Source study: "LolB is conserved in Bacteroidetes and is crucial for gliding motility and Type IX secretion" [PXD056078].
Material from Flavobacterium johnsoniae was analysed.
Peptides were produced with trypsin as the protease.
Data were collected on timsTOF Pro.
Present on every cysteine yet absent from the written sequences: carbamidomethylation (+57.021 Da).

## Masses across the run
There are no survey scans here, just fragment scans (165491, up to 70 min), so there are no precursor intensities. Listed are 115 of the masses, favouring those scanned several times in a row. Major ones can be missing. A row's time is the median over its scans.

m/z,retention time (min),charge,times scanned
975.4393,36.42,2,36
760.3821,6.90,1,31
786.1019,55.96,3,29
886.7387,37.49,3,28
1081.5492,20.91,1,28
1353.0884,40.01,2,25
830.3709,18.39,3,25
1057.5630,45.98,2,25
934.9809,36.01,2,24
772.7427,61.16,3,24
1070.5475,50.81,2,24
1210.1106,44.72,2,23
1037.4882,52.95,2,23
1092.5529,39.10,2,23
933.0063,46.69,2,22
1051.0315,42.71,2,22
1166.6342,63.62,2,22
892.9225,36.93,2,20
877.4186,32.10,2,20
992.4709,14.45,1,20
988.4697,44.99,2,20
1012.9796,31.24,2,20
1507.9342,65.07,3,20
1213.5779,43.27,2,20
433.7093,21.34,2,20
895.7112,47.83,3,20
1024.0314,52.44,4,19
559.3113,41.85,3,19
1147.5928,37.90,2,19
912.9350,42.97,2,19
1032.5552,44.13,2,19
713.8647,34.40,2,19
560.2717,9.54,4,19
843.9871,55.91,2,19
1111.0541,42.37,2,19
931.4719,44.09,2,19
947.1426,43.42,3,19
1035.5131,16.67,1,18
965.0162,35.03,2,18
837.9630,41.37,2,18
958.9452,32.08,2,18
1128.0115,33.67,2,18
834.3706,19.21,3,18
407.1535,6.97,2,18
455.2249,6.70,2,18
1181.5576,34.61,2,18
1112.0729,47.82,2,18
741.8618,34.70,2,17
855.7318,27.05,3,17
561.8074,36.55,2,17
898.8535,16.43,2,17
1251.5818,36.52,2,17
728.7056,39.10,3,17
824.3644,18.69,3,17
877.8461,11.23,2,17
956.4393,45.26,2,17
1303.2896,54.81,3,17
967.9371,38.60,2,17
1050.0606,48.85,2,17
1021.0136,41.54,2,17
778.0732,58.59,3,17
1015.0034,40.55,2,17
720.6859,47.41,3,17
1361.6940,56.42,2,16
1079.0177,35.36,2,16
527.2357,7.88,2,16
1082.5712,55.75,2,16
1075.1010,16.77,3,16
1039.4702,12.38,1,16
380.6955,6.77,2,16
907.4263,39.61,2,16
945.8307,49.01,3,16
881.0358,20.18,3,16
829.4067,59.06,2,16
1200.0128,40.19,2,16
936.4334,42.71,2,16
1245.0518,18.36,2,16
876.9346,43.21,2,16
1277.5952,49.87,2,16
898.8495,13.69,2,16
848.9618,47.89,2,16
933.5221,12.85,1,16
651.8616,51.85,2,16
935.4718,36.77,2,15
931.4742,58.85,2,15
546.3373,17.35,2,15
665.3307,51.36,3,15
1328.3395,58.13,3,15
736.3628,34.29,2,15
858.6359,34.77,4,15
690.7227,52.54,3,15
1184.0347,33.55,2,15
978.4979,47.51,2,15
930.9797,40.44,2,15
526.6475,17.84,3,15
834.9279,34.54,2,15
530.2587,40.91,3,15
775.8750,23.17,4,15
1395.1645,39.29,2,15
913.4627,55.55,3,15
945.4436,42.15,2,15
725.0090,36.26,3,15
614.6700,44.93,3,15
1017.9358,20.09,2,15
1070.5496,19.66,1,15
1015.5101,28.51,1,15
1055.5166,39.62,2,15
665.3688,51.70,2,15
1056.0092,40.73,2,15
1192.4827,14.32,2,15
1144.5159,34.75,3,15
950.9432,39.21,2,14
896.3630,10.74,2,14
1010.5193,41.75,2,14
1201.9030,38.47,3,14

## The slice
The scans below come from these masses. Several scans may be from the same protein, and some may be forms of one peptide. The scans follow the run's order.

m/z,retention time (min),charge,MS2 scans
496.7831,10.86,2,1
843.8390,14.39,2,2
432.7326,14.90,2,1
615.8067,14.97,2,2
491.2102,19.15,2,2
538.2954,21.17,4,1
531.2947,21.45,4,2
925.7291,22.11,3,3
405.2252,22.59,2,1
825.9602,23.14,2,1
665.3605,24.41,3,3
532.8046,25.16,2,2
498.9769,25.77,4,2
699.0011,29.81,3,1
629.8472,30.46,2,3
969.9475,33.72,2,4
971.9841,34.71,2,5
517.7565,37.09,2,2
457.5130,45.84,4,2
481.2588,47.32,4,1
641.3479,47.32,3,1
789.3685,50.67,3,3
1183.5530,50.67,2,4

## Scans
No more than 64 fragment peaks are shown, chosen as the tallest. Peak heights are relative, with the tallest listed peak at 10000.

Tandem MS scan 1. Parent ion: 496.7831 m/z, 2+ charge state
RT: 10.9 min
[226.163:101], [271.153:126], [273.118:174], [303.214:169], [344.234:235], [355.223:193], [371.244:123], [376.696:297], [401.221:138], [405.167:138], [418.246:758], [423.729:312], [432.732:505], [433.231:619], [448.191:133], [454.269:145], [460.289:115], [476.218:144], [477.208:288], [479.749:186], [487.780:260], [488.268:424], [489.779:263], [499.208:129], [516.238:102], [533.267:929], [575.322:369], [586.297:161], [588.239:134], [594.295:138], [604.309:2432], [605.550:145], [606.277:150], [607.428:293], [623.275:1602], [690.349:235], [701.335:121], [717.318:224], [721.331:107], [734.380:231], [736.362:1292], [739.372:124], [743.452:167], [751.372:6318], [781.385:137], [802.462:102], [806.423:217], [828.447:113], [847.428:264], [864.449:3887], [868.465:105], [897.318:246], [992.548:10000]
ID: KLFADDRK (0.99)
Labelled peaks: 303.214: y2, 418.246: y3, 533.267: y4, 604.309: y5, 751.372: y6, 864.449: y7, 432.732: y7++, 460.289: b4, 575.322: b5, 690.349: b6, 423.729: b7++, 401.221: y3-NH3, 516.238: y4-NH3, 586.297: y5-H2O, 847.428: y7-NH3, 371.244: b3-H2O, 828.447: b7-H2O, 487.780: precursor-H2O++, 488.268: precursor-NH3++, 992.548: precursor

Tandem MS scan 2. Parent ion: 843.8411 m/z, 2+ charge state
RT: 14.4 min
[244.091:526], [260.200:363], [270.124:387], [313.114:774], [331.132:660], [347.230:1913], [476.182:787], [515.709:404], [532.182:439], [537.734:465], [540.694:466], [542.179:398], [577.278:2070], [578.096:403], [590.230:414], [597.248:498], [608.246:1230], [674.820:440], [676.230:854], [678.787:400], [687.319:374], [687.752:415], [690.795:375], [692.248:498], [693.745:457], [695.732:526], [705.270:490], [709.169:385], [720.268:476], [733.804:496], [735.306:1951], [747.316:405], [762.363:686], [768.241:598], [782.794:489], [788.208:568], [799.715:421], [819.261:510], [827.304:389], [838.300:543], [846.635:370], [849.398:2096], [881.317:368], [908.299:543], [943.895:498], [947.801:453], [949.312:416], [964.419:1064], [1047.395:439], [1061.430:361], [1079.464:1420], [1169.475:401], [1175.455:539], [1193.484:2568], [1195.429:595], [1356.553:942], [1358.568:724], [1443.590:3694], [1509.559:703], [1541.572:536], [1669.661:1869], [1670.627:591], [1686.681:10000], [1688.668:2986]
ID: NESYNDDSGQDDSLK (0.99)
Labelled peaks: 260.200: y2, 347.230: y3, 577.278: y5, 762.363: y7, 849.398: y8, 964.419: y9, 1079.464: y10, 1193.484: y11, 597.248: y11++, 1356.553: y12, 678.787: y12++, 1443.590: y13, 244.091: b2, 838.300: b7, 687.319: y6-H2O, 1061.430: y10-H2O, 313.114: b3-H2O, 476.182: b4-H2O, 590.230: b5-H2O, 908.299: b8-NH3, 1686.681: precursor

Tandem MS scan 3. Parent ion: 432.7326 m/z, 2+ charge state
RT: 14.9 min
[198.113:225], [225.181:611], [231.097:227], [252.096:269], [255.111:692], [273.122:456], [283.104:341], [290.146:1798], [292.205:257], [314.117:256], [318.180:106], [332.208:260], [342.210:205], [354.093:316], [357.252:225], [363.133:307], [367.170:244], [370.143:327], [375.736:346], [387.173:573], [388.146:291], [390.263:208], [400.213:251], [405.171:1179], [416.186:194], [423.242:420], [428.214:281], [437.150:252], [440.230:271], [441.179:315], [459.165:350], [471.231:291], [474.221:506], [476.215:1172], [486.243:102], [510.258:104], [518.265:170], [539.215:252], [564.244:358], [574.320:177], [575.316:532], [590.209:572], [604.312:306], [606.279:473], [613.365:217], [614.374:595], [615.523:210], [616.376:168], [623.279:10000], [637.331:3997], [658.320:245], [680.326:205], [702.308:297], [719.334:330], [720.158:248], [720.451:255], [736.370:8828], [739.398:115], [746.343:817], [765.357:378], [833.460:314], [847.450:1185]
Compared with scan 1, this peptide measures about 128.10 Da lighter. The peaks in common include scan 1's b5. Moved by the same mass: scan 1's y3 to 290.146 (y2 here), y4 to 405.171 (y3 here), y5 to 476.215 (y4 here), y6 to 623.279 (y5 here).
ID: KLFADDR (0.99)
Labelled peaks: 290.146: y2, 405.171: y3, 476.215: y4, 623.279: y5, 736.370: y6, 575.316: b5, 273.122: y2-NH3, 388.146: y3-NH3, 719.334: y6-NH3

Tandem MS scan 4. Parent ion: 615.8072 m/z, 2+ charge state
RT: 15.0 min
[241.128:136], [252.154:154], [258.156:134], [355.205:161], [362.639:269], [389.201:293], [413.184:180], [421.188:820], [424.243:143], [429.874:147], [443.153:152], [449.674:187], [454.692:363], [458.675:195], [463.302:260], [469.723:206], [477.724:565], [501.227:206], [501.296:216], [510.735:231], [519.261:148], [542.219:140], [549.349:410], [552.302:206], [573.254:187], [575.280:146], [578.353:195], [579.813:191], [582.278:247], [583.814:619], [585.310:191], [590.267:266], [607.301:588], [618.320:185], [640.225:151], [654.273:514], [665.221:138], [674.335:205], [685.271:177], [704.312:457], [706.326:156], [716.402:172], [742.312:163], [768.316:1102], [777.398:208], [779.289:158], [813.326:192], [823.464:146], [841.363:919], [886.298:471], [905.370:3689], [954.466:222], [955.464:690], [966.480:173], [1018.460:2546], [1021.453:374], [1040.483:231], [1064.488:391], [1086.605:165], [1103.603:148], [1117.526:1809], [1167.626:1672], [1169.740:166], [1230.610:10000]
ID: IVLHNNSM[Oxidation]MR (0.55); or IVLHNNSMM[Oxidation]R (0.40)
Labelled peaks for the first candidate: 654.273: y5, 768.316: y6, 905.370: y7, 1018.460: y8, 1117.526: y9, 463.302: b4, 389.201: y3-CH4SO, 704.312: y6-CH4SO, 954.466: y8-CH4SO, 583.814: precursor-CH4SO++, 607.301: precursor-NH3++, 1230.610: precursor

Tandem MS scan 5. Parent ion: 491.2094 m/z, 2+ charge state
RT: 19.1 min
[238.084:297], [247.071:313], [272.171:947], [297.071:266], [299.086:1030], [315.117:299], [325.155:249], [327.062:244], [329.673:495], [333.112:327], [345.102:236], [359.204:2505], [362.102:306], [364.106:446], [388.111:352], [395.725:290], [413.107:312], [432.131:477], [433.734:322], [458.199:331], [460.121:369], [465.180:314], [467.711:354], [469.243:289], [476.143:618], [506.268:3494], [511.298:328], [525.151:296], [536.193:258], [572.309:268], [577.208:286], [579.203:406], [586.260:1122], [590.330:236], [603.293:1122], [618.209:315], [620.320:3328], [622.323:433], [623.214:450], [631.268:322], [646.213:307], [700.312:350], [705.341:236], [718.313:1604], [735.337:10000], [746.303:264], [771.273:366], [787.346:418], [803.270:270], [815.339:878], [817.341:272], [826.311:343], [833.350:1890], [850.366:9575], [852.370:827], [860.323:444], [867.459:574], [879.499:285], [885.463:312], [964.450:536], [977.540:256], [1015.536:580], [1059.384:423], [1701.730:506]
ID: MDDNFSPR (0.99)
Labelled peaks: 272.171: y2, 359.204: y3, 506.268: y4, 620.320: y5, 735.337: y6, 850.366: y7, 247.071: b2, 362.102: b3, 476.143: b4, 623.214: b5, 603.293: y5-NH3, 718.313: y6-NH3, 833.350: y7-NH3, 345.102: internal DDN

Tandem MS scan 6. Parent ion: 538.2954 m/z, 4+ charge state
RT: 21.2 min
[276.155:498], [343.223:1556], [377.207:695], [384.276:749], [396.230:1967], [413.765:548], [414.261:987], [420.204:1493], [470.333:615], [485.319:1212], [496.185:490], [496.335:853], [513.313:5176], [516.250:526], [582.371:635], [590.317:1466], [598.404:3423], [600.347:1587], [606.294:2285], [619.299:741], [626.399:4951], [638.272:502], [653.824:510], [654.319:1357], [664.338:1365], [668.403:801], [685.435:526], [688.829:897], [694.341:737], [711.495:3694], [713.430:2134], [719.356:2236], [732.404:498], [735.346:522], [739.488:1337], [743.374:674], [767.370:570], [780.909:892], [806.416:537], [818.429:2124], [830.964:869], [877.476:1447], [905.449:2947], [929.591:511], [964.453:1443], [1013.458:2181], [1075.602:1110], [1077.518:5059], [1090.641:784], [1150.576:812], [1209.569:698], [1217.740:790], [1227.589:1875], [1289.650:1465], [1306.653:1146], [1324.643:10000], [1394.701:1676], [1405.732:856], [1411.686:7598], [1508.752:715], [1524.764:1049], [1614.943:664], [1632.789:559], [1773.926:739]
ID: RKVEILSPANHSVEVNTEK (0.99)
Labelled peaks: 276.155: y2, 377.207: y3, 590.317: y5, 719.356: y6, 818.429: y7, 905.449: y8, 1227.589: y11, 1324.643: y12, 1411.686: y13, 1524.764: y14, 384.276: b3, 513.313: b4, 626.399: b5, 739.488: b6, 413.765: b7++, 1773.926: b16, 1209.569: y11-H2O, 1306.653: y12-H2O, 653.824: y12-H2O++, 654.319: y12-NH3++, 1090.641: b10-H2O, 485.319: a4, 598.404: a5

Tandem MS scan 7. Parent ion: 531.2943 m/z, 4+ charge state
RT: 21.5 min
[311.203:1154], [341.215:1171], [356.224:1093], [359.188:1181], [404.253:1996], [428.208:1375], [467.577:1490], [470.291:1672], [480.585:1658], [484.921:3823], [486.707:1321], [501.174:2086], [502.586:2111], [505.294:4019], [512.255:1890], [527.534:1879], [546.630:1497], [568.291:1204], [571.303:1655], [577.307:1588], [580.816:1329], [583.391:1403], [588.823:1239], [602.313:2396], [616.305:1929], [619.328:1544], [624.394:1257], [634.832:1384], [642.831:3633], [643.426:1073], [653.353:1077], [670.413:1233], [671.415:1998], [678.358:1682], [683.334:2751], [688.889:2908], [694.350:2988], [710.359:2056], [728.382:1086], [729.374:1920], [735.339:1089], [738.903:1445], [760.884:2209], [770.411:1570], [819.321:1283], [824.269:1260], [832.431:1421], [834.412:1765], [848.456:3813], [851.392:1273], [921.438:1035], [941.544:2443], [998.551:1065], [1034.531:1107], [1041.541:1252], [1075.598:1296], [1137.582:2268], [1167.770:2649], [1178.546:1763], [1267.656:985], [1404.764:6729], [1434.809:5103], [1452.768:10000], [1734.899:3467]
ID: KVEILSPANHSVEVNTEKK (0.99)
Labelled peaks: 404.253: y3, 505.294: y4, 642.831: y11++, 678.358: y12++, 1452.768: y13, 484.921: y13+++, 470.291: b4, 583.391: b5, 670.413: b6, 588.823: b11++, 1404.764: b13, 602.313: y5-NH3, 577.307: y10-NH3++

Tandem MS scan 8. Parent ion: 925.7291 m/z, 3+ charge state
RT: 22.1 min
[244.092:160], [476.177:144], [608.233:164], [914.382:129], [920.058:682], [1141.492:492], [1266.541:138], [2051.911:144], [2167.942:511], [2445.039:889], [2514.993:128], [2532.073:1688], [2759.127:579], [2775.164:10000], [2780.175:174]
Against scan 2, the neutral mass is about 1088.50 Da heavier. The peaks in common include that scan's b2. Shifted by that mass, divided by the ion's charge: that scan's y10 to 2167.942 (y20 here), y11++ to 1141.492 (y21++ here), y12 to 2445.039 (y22 here), y13 to 2532.073 (y23 here).
ID: NESYNDDSGQDDSLKESSFNNPANK (0.60)
Labelled peaks: 2167.942: y20, 1141.492: y21++, 2445.039: y22, 2532.073: y23, 1266.541: y23++, 244.092: b2, 608.233: b5, 2514.993: b23, 476.177: b4-H2O, 920.058: precursor-NH3+++, 2775.164: precursor

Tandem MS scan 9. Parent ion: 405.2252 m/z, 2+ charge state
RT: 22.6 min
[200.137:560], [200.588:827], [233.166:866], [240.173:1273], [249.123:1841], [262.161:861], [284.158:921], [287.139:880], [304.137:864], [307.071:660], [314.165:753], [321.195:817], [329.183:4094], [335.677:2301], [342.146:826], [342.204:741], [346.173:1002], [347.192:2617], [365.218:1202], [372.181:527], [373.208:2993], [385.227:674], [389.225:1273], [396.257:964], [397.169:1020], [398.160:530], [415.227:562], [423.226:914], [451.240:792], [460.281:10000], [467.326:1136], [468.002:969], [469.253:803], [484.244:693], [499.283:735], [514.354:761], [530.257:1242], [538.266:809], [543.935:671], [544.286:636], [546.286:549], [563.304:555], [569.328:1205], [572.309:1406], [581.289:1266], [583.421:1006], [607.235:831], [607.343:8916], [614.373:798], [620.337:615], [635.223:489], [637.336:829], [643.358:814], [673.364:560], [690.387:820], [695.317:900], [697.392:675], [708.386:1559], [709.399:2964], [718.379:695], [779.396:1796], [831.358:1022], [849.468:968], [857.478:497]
ID: TTFLEAK (0.70)
Labelled peaks: 347.192: y3, 460.281: y4, 607.343: y5, 708.386: y6, 329.183: y3-H2O, 690.387: y6-H2O

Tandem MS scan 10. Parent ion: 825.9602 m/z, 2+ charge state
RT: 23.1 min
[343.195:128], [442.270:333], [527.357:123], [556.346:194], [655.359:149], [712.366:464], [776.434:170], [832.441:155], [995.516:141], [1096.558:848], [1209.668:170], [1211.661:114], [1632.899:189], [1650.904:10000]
ID: VKDVITYSKEEALR (0.99)
Labelled peaks: 832.441: y7, 995.516: y8, 1096.558: y9, 1209.668: y10, 712.366: y12++, 776.434: y13++, 343.195: b3, 442.270: b4, 1650.904: precursor

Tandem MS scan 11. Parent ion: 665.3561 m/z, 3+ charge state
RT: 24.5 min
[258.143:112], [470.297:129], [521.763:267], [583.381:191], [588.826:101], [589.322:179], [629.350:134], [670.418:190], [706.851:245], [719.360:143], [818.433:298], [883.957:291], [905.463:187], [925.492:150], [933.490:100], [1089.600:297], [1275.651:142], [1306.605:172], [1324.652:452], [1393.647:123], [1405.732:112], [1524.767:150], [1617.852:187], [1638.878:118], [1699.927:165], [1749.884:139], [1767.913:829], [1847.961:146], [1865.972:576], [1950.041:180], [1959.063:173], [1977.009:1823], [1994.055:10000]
Against scan 7, this peptide measures about 128.10 Da lighter. Recurring here: that scan's b4, b5, b6 and b11++. Shifted by that mass: scan 7's y13 to 1324.652 (y12 here).
ID: KVEILSPANHSVEVNTEK (0.99)
Labelled peaks: 719.360: y6, 818.433: y7, 905.463: y8, 521.763: y9++, 1324.652: y12, 1524.767: y14, 883.957: y16++, 1865.972: y17, 933.490: y17++, 470.297: b4, 583.381: b5, 670.418: b6, 1089.600: b10, 588.826: b11++, 1617.852: b15, 1847.961: b17, 258.143: y2-H2O, 1749.884: y16-NH3, 629.350: b12-H2O++, 1994.055: precursor

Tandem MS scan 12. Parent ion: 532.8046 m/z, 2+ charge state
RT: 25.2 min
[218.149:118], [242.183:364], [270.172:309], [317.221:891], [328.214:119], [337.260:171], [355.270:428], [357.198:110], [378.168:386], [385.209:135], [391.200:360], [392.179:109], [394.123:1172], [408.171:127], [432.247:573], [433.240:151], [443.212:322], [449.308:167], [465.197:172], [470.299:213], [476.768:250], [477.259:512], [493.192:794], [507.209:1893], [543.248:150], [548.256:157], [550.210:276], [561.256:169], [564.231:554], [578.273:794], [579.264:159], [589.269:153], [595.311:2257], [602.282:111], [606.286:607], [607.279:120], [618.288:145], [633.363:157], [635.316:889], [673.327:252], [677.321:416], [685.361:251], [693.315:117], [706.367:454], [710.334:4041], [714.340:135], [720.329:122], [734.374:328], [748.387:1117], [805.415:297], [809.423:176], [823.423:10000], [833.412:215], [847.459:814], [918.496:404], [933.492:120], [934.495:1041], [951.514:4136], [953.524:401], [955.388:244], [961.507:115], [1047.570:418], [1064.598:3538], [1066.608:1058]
ID: LKIDYDVAK (0.99)
Labelled peaks: 218.149: y2, 317.221: y3, 432.247: y4, 595.311: y5, 710.334: y6, 823.423: y7, 951.514: y8, 242.183: b2, 355.270: b3, 470.299: b4, 633.363: b5, 748.387: b6, 847.459: b7, 918.496: b8, 693.315: y6-NH3, 805.415: y7-H2O, 934.495: y8-NH3, 337.260: b3-H2O, 1064.598: precursor, 378.168: internal YDV, 394.123: internal DYD, 493.192: internal DYDV, 507.209: internal IDYD

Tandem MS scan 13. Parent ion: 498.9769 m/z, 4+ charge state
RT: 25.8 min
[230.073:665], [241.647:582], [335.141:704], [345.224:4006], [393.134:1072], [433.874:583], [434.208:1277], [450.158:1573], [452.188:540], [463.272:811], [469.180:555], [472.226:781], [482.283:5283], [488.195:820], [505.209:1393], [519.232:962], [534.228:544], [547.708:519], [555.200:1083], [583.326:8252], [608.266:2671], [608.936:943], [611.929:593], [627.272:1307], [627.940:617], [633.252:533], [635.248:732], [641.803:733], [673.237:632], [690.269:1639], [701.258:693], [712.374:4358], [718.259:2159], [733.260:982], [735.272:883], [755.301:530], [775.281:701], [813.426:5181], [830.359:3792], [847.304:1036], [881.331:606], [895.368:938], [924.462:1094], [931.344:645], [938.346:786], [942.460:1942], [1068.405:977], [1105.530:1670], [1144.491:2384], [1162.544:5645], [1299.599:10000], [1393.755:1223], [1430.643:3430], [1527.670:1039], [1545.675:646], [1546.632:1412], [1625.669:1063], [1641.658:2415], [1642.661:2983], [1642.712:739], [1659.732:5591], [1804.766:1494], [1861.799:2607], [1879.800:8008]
ID: LGYNDMHGYETETHIGR (0.99)
Labelled peaks: 345.224: y3, 482.283: y4, 241.647: y4++, 583.326: y5, 712.374: y6, 813.426: y7, 942.460: y8, 1105.530: y9, 1162.544: y10, 1299.599: y11, 433.874: y11+++, 1430.643: y12, 1545.675: y13, 1659.732: y14, 830.359: y14++, 608.266: y15+++, 1879.800: y16, 627.272: y16+++, 924.462: y8-H2O, 641.803: y11-NH3++, 1527.670: y13-H2O, 1642.712: y14-NH3, 1804.766: y15-H2O, 1861.799: y16-H2O, 450.158: internal GYND

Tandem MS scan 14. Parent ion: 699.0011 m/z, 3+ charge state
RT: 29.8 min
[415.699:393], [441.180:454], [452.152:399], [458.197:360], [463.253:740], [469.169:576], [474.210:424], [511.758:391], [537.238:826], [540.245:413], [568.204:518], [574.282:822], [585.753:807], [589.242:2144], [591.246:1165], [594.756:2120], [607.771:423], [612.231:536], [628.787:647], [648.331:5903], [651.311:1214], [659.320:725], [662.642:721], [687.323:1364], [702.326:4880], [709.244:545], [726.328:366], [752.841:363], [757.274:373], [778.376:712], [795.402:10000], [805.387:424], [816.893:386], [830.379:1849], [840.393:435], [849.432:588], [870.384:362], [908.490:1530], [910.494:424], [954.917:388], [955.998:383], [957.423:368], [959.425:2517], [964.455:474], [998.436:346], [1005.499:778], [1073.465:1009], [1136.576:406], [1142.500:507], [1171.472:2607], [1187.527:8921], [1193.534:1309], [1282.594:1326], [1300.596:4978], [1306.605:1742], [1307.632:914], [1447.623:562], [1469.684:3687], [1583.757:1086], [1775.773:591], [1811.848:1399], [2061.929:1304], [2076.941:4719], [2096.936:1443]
ID: RMGEDIQENNLFGQTNTK (0.99)
Labelled peaks: 463.253: y4, 648.331: y6, 795.402: y7, 908.490: y8, 511.758: y9++, 1136.576: y10, 474.210: b4, 589.242: b5, 702.326: b6, 830.379: b7, 415.699: b7++, 959.425: b8, 1073.465: b9, 537.238: b9++, 1187.527: b10, 1300.596: b11, 752.841: b13++, 574.282: y5-NH3, 778.376: y7-NH3, 1005.499: y9-NH3, 585.753: b10-NH3++, 1282.594: b11-H2O

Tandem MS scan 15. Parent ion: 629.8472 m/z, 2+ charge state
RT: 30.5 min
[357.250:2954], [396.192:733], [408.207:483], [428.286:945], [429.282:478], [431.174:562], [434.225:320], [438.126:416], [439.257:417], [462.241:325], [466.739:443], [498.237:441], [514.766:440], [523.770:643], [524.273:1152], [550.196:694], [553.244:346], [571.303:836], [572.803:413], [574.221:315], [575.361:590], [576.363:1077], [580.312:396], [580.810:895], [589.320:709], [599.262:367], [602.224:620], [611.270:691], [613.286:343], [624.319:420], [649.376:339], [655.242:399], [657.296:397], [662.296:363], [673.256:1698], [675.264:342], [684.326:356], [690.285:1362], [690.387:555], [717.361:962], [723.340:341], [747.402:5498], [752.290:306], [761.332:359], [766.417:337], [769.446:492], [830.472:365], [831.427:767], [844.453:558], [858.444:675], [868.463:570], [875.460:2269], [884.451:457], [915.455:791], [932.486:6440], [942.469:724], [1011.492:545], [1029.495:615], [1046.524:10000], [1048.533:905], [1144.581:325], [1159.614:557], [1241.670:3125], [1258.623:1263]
ID: VINGQGDFAPLK (0.99)
Labelled peaks: 357.250: y3, 428.286: y4, 575.361: y5, 690.387: y6, 747.402: y7, 875.460: y8, 932.486: y9, 466.739: y9++, 1046.524: y10, 523.770: y10++, 1159.614: y11, 580.312: y11++, 684.326: b7, 858.444: y8-NH3, 915.455: y9-NH3, 1029.495: y10-NH3, 514.766: y10-H2O++, 571.303: y11-H2O++

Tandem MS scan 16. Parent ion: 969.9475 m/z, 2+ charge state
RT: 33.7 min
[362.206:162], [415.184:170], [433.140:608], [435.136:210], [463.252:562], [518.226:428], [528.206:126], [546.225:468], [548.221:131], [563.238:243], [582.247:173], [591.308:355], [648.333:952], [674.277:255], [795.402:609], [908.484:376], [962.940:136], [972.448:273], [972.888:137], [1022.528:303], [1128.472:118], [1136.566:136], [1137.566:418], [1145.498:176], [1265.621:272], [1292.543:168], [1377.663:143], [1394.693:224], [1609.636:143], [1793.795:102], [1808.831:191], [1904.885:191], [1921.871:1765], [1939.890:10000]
Relative to scan 14, this peptide measures about 156.10 Da lighter. Shared peaks include scan 14's y4, y6, y7, y8 and y10. Moved by the same mass: that scan's b5 to 433.140 (b4 here), b6 to 546.225 (b5 here), b7 to 674.277 (b6 here).
ID: MGEDIQENNLFGQTNTK (0.99)
Labelled peaks: 362.206: y3, 463.252: y4, 591.308: y5, 648.333: y6, 795.402: y7, 908.484: y8, 1022.528: y9, 1136.566: y10, 1265.621: y11, 433.140: b4, 546.225: b5, 674.277: b6, 518.226: a5, 415.184: internal GEDI

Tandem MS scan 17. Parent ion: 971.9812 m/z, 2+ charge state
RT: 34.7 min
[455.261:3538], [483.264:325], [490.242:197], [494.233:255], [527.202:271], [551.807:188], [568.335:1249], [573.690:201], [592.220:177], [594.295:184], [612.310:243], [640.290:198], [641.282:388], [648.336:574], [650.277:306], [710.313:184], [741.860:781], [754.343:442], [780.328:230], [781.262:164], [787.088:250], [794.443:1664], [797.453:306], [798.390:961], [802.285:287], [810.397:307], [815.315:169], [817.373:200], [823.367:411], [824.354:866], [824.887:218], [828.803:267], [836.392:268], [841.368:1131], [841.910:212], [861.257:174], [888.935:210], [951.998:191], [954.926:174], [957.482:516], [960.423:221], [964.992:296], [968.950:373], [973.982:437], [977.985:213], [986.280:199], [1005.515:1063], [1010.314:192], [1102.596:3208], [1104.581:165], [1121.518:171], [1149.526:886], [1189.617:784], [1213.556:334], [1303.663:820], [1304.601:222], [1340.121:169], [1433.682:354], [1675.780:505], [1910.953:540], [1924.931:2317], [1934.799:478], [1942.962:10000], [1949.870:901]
ID: IFSYENSPPNPEIPNPK (0.99)
Labelled peaks: 455.261: y4, 568.335: y5, 794.443: y7, 1102.596: y10, 551.807: y10++, 1189.617: y11, 1303.663: y12, 798.390: y14++, 841.910: y15++, 640.290: b5, 754.343: b6, 841.368: b7, 1149.526: b10, 823.367: b7-H2O, 824.354: b7-NH3, 1942.962: precursor, 648.336: internal PPNPEI

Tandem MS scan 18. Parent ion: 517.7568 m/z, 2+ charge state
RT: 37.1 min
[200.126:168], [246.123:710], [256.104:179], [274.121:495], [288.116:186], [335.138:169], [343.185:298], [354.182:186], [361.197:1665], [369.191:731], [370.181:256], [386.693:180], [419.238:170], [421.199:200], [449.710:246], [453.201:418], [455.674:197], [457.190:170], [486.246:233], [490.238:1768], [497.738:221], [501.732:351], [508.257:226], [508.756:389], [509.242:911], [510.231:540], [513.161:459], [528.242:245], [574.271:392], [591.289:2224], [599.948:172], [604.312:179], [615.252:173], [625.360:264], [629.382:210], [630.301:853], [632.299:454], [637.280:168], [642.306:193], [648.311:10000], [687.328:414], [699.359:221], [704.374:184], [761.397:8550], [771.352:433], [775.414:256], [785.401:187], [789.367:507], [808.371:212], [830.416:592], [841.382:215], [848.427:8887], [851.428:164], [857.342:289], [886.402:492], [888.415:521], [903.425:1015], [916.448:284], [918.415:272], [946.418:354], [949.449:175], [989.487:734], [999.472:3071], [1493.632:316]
ID: WSIGTEWR (0.99)
Labelled peaks: 361.197: y2, 490.238: y3, 591.289: y4, 648.311: y5, 761.397: y6, 848.427: y7, 274.121: b2, 574.271: y4-NH3, 630.301: y5-H2O, 830.416: y7-H2O, 256.104: b2-H2O, 369.191: b3-H2O, 246.123: a2, 508.756: precursor-H2O++, 509.242: precursor-NH3++

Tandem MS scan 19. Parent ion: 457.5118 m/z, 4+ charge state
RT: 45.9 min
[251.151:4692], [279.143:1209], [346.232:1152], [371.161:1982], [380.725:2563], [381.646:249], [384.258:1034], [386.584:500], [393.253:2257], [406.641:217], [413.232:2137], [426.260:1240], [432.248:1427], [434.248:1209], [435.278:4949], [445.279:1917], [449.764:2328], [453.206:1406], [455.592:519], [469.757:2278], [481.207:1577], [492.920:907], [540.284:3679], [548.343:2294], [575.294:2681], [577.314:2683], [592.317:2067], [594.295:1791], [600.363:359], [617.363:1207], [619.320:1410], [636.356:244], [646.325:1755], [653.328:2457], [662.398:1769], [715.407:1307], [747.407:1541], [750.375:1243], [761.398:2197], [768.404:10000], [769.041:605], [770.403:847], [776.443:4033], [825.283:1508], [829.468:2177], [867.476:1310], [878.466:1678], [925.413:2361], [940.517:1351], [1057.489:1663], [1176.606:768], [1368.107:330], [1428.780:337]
ID: AIHILNNLAVDLDHLR (0.99)
Labelled peaks: 540.284: y4, 768.404: y6, 867.476: y7, 469.757: y8++, 435.278: b4, 662.398: b6, 776.443: b7, 770.403: b14++, 636.356: y5-NH3, 750.375: y6-H2O, 761.398: b14-H2O++, 481.207: internal DLDH

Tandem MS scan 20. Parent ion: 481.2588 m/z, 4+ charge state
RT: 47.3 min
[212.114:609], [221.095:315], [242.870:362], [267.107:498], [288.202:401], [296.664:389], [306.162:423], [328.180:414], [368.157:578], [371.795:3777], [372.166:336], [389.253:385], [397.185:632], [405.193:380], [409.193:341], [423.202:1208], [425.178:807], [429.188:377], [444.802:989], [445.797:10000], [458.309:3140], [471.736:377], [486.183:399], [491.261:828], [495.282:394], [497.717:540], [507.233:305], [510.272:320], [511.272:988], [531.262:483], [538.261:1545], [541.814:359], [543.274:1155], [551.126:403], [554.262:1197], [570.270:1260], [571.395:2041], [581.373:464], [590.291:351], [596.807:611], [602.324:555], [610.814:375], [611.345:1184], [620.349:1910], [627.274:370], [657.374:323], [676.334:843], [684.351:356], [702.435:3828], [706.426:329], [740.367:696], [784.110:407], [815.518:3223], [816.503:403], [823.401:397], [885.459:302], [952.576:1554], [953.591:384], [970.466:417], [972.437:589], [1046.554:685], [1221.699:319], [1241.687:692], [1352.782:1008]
ID: LGHDFIGTEHLMLGILR (0.90)
Labelled peaks: 288.202: y2, 458.309: y4, 571.395: y5, 702.435: y6, 815.518: y7, 952.576: y8, 620.349: y11++, 1352.782: y12, 423.202: b4, 570.270: b5, 740.367: b7, 970.466: b9, 554.262: b10++, 610.814: b11++, 676.334: b12++, 1221.699: y11-H2O, 611.345: y11-H2O++, 405.193: b4-H2O, 823.401: b8-H2O, 267.107: internal EH, 368.157: internal TEH, 425.178: internal GTEH

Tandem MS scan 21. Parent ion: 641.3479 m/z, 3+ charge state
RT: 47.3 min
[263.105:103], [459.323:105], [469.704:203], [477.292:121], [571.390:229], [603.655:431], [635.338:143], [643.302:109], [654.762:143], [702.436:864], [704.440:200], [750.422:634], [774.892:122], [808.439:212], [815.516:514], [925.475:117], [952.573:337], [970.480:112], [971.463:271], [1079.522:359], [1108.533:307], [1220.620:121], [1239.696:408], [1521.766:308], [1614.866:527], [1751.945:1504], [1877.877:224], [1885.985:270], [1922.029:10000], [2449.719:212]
Same neutral mass as scan 20, in a different charge state and at about the same time. The peaks in common include that scan's b9, y5, y6, y7 and y8.
ID: LGHDFIGTEHLMLGILR (0.99)
Labelled peaks: 571.390: y5, 702.436: y6, 815.516: y7, 952.573: y8, 1239.696: y11, 750.422: y13++, 1614.866: y14, 1751.945: y15, 603.655: y16+++, 970.480: b9, 1220.620: b11, 1521.766: b14, 635.338: precursor-H2O+++, 1922.029: precursor

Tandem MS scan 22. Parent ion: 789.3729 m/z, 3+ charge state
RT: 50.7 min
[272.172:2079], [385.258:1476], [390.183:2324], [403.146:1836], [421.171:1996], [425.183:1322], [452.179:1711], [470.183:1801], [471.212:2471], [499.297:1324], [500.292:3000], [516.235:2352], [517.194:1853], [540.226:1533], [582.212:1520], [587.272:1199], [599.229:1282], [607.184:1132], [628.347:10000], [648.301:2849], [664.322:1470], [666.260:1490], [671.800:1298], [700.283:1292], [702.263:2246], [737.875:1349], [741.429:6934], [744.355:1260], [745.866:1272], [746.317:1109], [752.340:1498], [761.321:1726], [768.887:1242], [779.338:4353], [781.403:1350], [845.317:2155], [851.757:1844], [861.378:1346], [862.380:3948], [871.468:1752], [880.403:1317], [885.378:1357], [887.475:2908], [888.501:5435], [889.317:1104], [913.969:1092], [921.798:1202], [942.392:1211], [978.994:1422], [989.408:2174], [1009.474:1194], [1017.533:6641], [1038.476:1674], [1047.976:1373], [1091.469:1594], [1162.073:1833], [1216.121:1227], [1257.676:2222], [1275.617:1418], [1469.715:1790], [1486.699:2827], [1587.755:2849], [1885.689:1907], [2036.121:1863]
ID: EQYLNMTPNEEEFLENLPR (0.99)
Labelled peaks: 272.172: y2, 385.258: y3, 499.297: y4, 628.347: y5, 741.429: y6, 888.501: y7, 1017.533: y8, 1275.617: y10, 1486.699: y12, 1587.755: y13, 421.171: b3, 648.301: b5, 779.338: b6, 880.403: b7, 1091.469: b9, 871.468: y7-NH3, 1469.715: y12-NH3, 516.235: b4-H2O, 761.321: b6-H2O, 862.380: b7-H2O, 599.229: internal PNEEE

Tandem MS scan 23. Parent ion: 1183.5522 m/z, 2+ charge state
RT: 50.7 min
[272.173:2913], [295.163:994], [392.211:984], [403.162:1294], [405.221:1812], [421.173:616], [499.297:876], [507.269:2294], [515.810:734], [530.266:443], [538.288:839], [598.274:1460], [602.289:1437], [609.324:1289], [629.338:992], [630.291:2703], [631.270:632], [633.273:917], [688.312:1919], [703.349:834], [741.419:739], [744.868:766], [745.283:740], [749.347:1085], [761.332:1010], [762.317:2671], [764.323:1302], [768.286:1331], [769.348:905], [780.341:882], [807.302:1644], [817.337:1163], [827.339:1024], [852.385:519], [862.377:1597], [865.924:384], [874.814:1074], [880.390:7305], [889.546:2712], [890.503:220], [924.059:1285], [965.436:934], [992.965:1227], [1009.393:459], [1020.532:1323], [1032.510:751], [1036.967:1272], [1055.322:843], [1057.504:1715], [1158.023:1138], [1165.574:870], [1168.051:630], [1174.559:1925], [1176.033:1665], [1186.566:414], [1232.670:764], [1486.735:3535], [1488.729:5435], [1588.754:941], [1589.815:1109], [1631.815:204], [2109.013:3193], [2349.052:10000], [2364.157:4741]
Same neutral mass as scan 22, in a different charge state and at about the same time. The peaks in common include scan 22's b3, b7, y2, y4 and y6.
ID: EQYLNMTPNEEEFLENLPR (0.90)
Labelled peaks: 272.173: y2, 499.297: y4, 741.419: y6, 1486.735: y12, 2109.013: y17, 421.173: b3, 880.390: b7, 403.162: b3-H2O, 630.291: b5-H2O, 631.270: b5-NH3, 761.332: b6-H2O, 762.317: b6-NH3, 862.377: b7-H2O, 1174.559: precursor-H2O++

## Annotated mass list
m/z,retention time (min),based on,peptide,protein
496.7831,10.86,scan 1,KLFADDRK,"Multicopper oxidase, type 3 (A5FFC4)"
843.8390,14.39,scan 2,NESYNDDSGQDDSLK,ATPase AAA-2 domain protein (A5FGR7)
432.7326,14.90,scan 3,KLFADDR,"Multicopper oxidase, type 3 (A5FFC4)"
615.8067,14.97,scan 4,IVLHNNSM[Oxidation]MR (site uncertain),"Multicopper oxidase, type 3 (A5FFC4)"
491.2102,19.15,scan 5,MDDNFSPR,ATPase AAA-2 domain protein (A5FGR7)
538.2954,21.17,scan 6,RKVEILSPANHSVEVNTEK,ATPase AAA-2 domain protein (A5FGR7)
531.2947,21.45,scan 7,KVEILSPANHSVEVNTEKK,ATPase AAA-2 domain protein (A5FGR7)
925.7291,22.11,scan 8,NESYNDDSGQDDSLKESSFNNPANK (uncertain),"ATPase AAA-2 domain protein (A5FGR7), if the peptide is right"
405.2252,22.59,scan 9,TTFLEAK (uncertain),"ATPase AAA-2 domain protein (A5FGR7), if the peptide is right"
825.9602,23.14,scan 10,VKDVITYSKEEALR,ATPase AAA-2 domain protein (A5FGR7)
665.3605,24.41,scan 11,KVEILSPANHSVEVNTEK,ATPase AAA-2 domain protein (A5FGR7)
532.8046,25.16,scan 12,LKIDYDVAK,ATPase AAA-2 domain protein (A5FGR7)
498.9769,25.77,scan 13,LGYNDMHGYETETHIGR,"Multicopper oxidase, type 3 (A5FFC4)"
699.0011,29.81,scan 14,RMGEDIQENNLFGQTNTK,"Multicopper oxidase, type 3 (A5FFC4)"
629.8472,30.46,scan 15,VINGQGDFAPLK,"Multicopper oxidase, type 3 (A5FFC4)"
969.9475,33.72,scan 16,MGEDIQENNLFGQTNTK,"Multicopper oxidase, type 3 (A5FFC4)"
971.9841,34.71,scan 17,IFSYENSPPNPEIPNPK,"Multicopper oxidase, type 3 (A5FFC4)"
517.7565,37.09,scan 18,WSIGTEWR,"Multicopper oxidase, type 3 (A5FFC4)"
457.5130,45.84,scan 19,AIHILNNLAVDLDHLR,ATPase AAA-2 domain protein (A5FGR7)
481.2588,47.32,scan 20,LGHDFIGTEHLMLGILR,ATPase AAA-2 domain protein (A5FGR7)
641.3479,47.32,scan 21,LGHDFIGTEHLMLGILR,ATPase AAA-2 domain protein (A5FGR7)
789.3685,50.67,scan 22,EQYLNMTPNEEEFLENLPR,ATPase AAA-2 domain protein (A5FGR7)
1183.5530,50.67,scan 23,EQYLNMTPNEEEFLENLPR,ATPase AAA-2 domain protein (A5FGR7)

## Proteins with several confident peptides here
- Scans 1, 3, 4, 13, 14, 15, 16, 17 and 18: 9 peptides of Multicopper oxidase, type 3 (Fjoh_3078, A5FFC4). These scans cover residues 595-604, 616-627, 668-684, 689-696, 721-745 and 765-782 of its 871 residues.
- Scans 2, 5, 6, 7, 10, 11, 12, 19, 20, 21, 22 and 23: 10 peptides of ATPase AAA-2 domain protein (Fjoh_2583, A5FGR7). These scans cover residues 1-39, 45-80 and 131-173 of its 848 residues. Scans 8 and 9 may belong here too.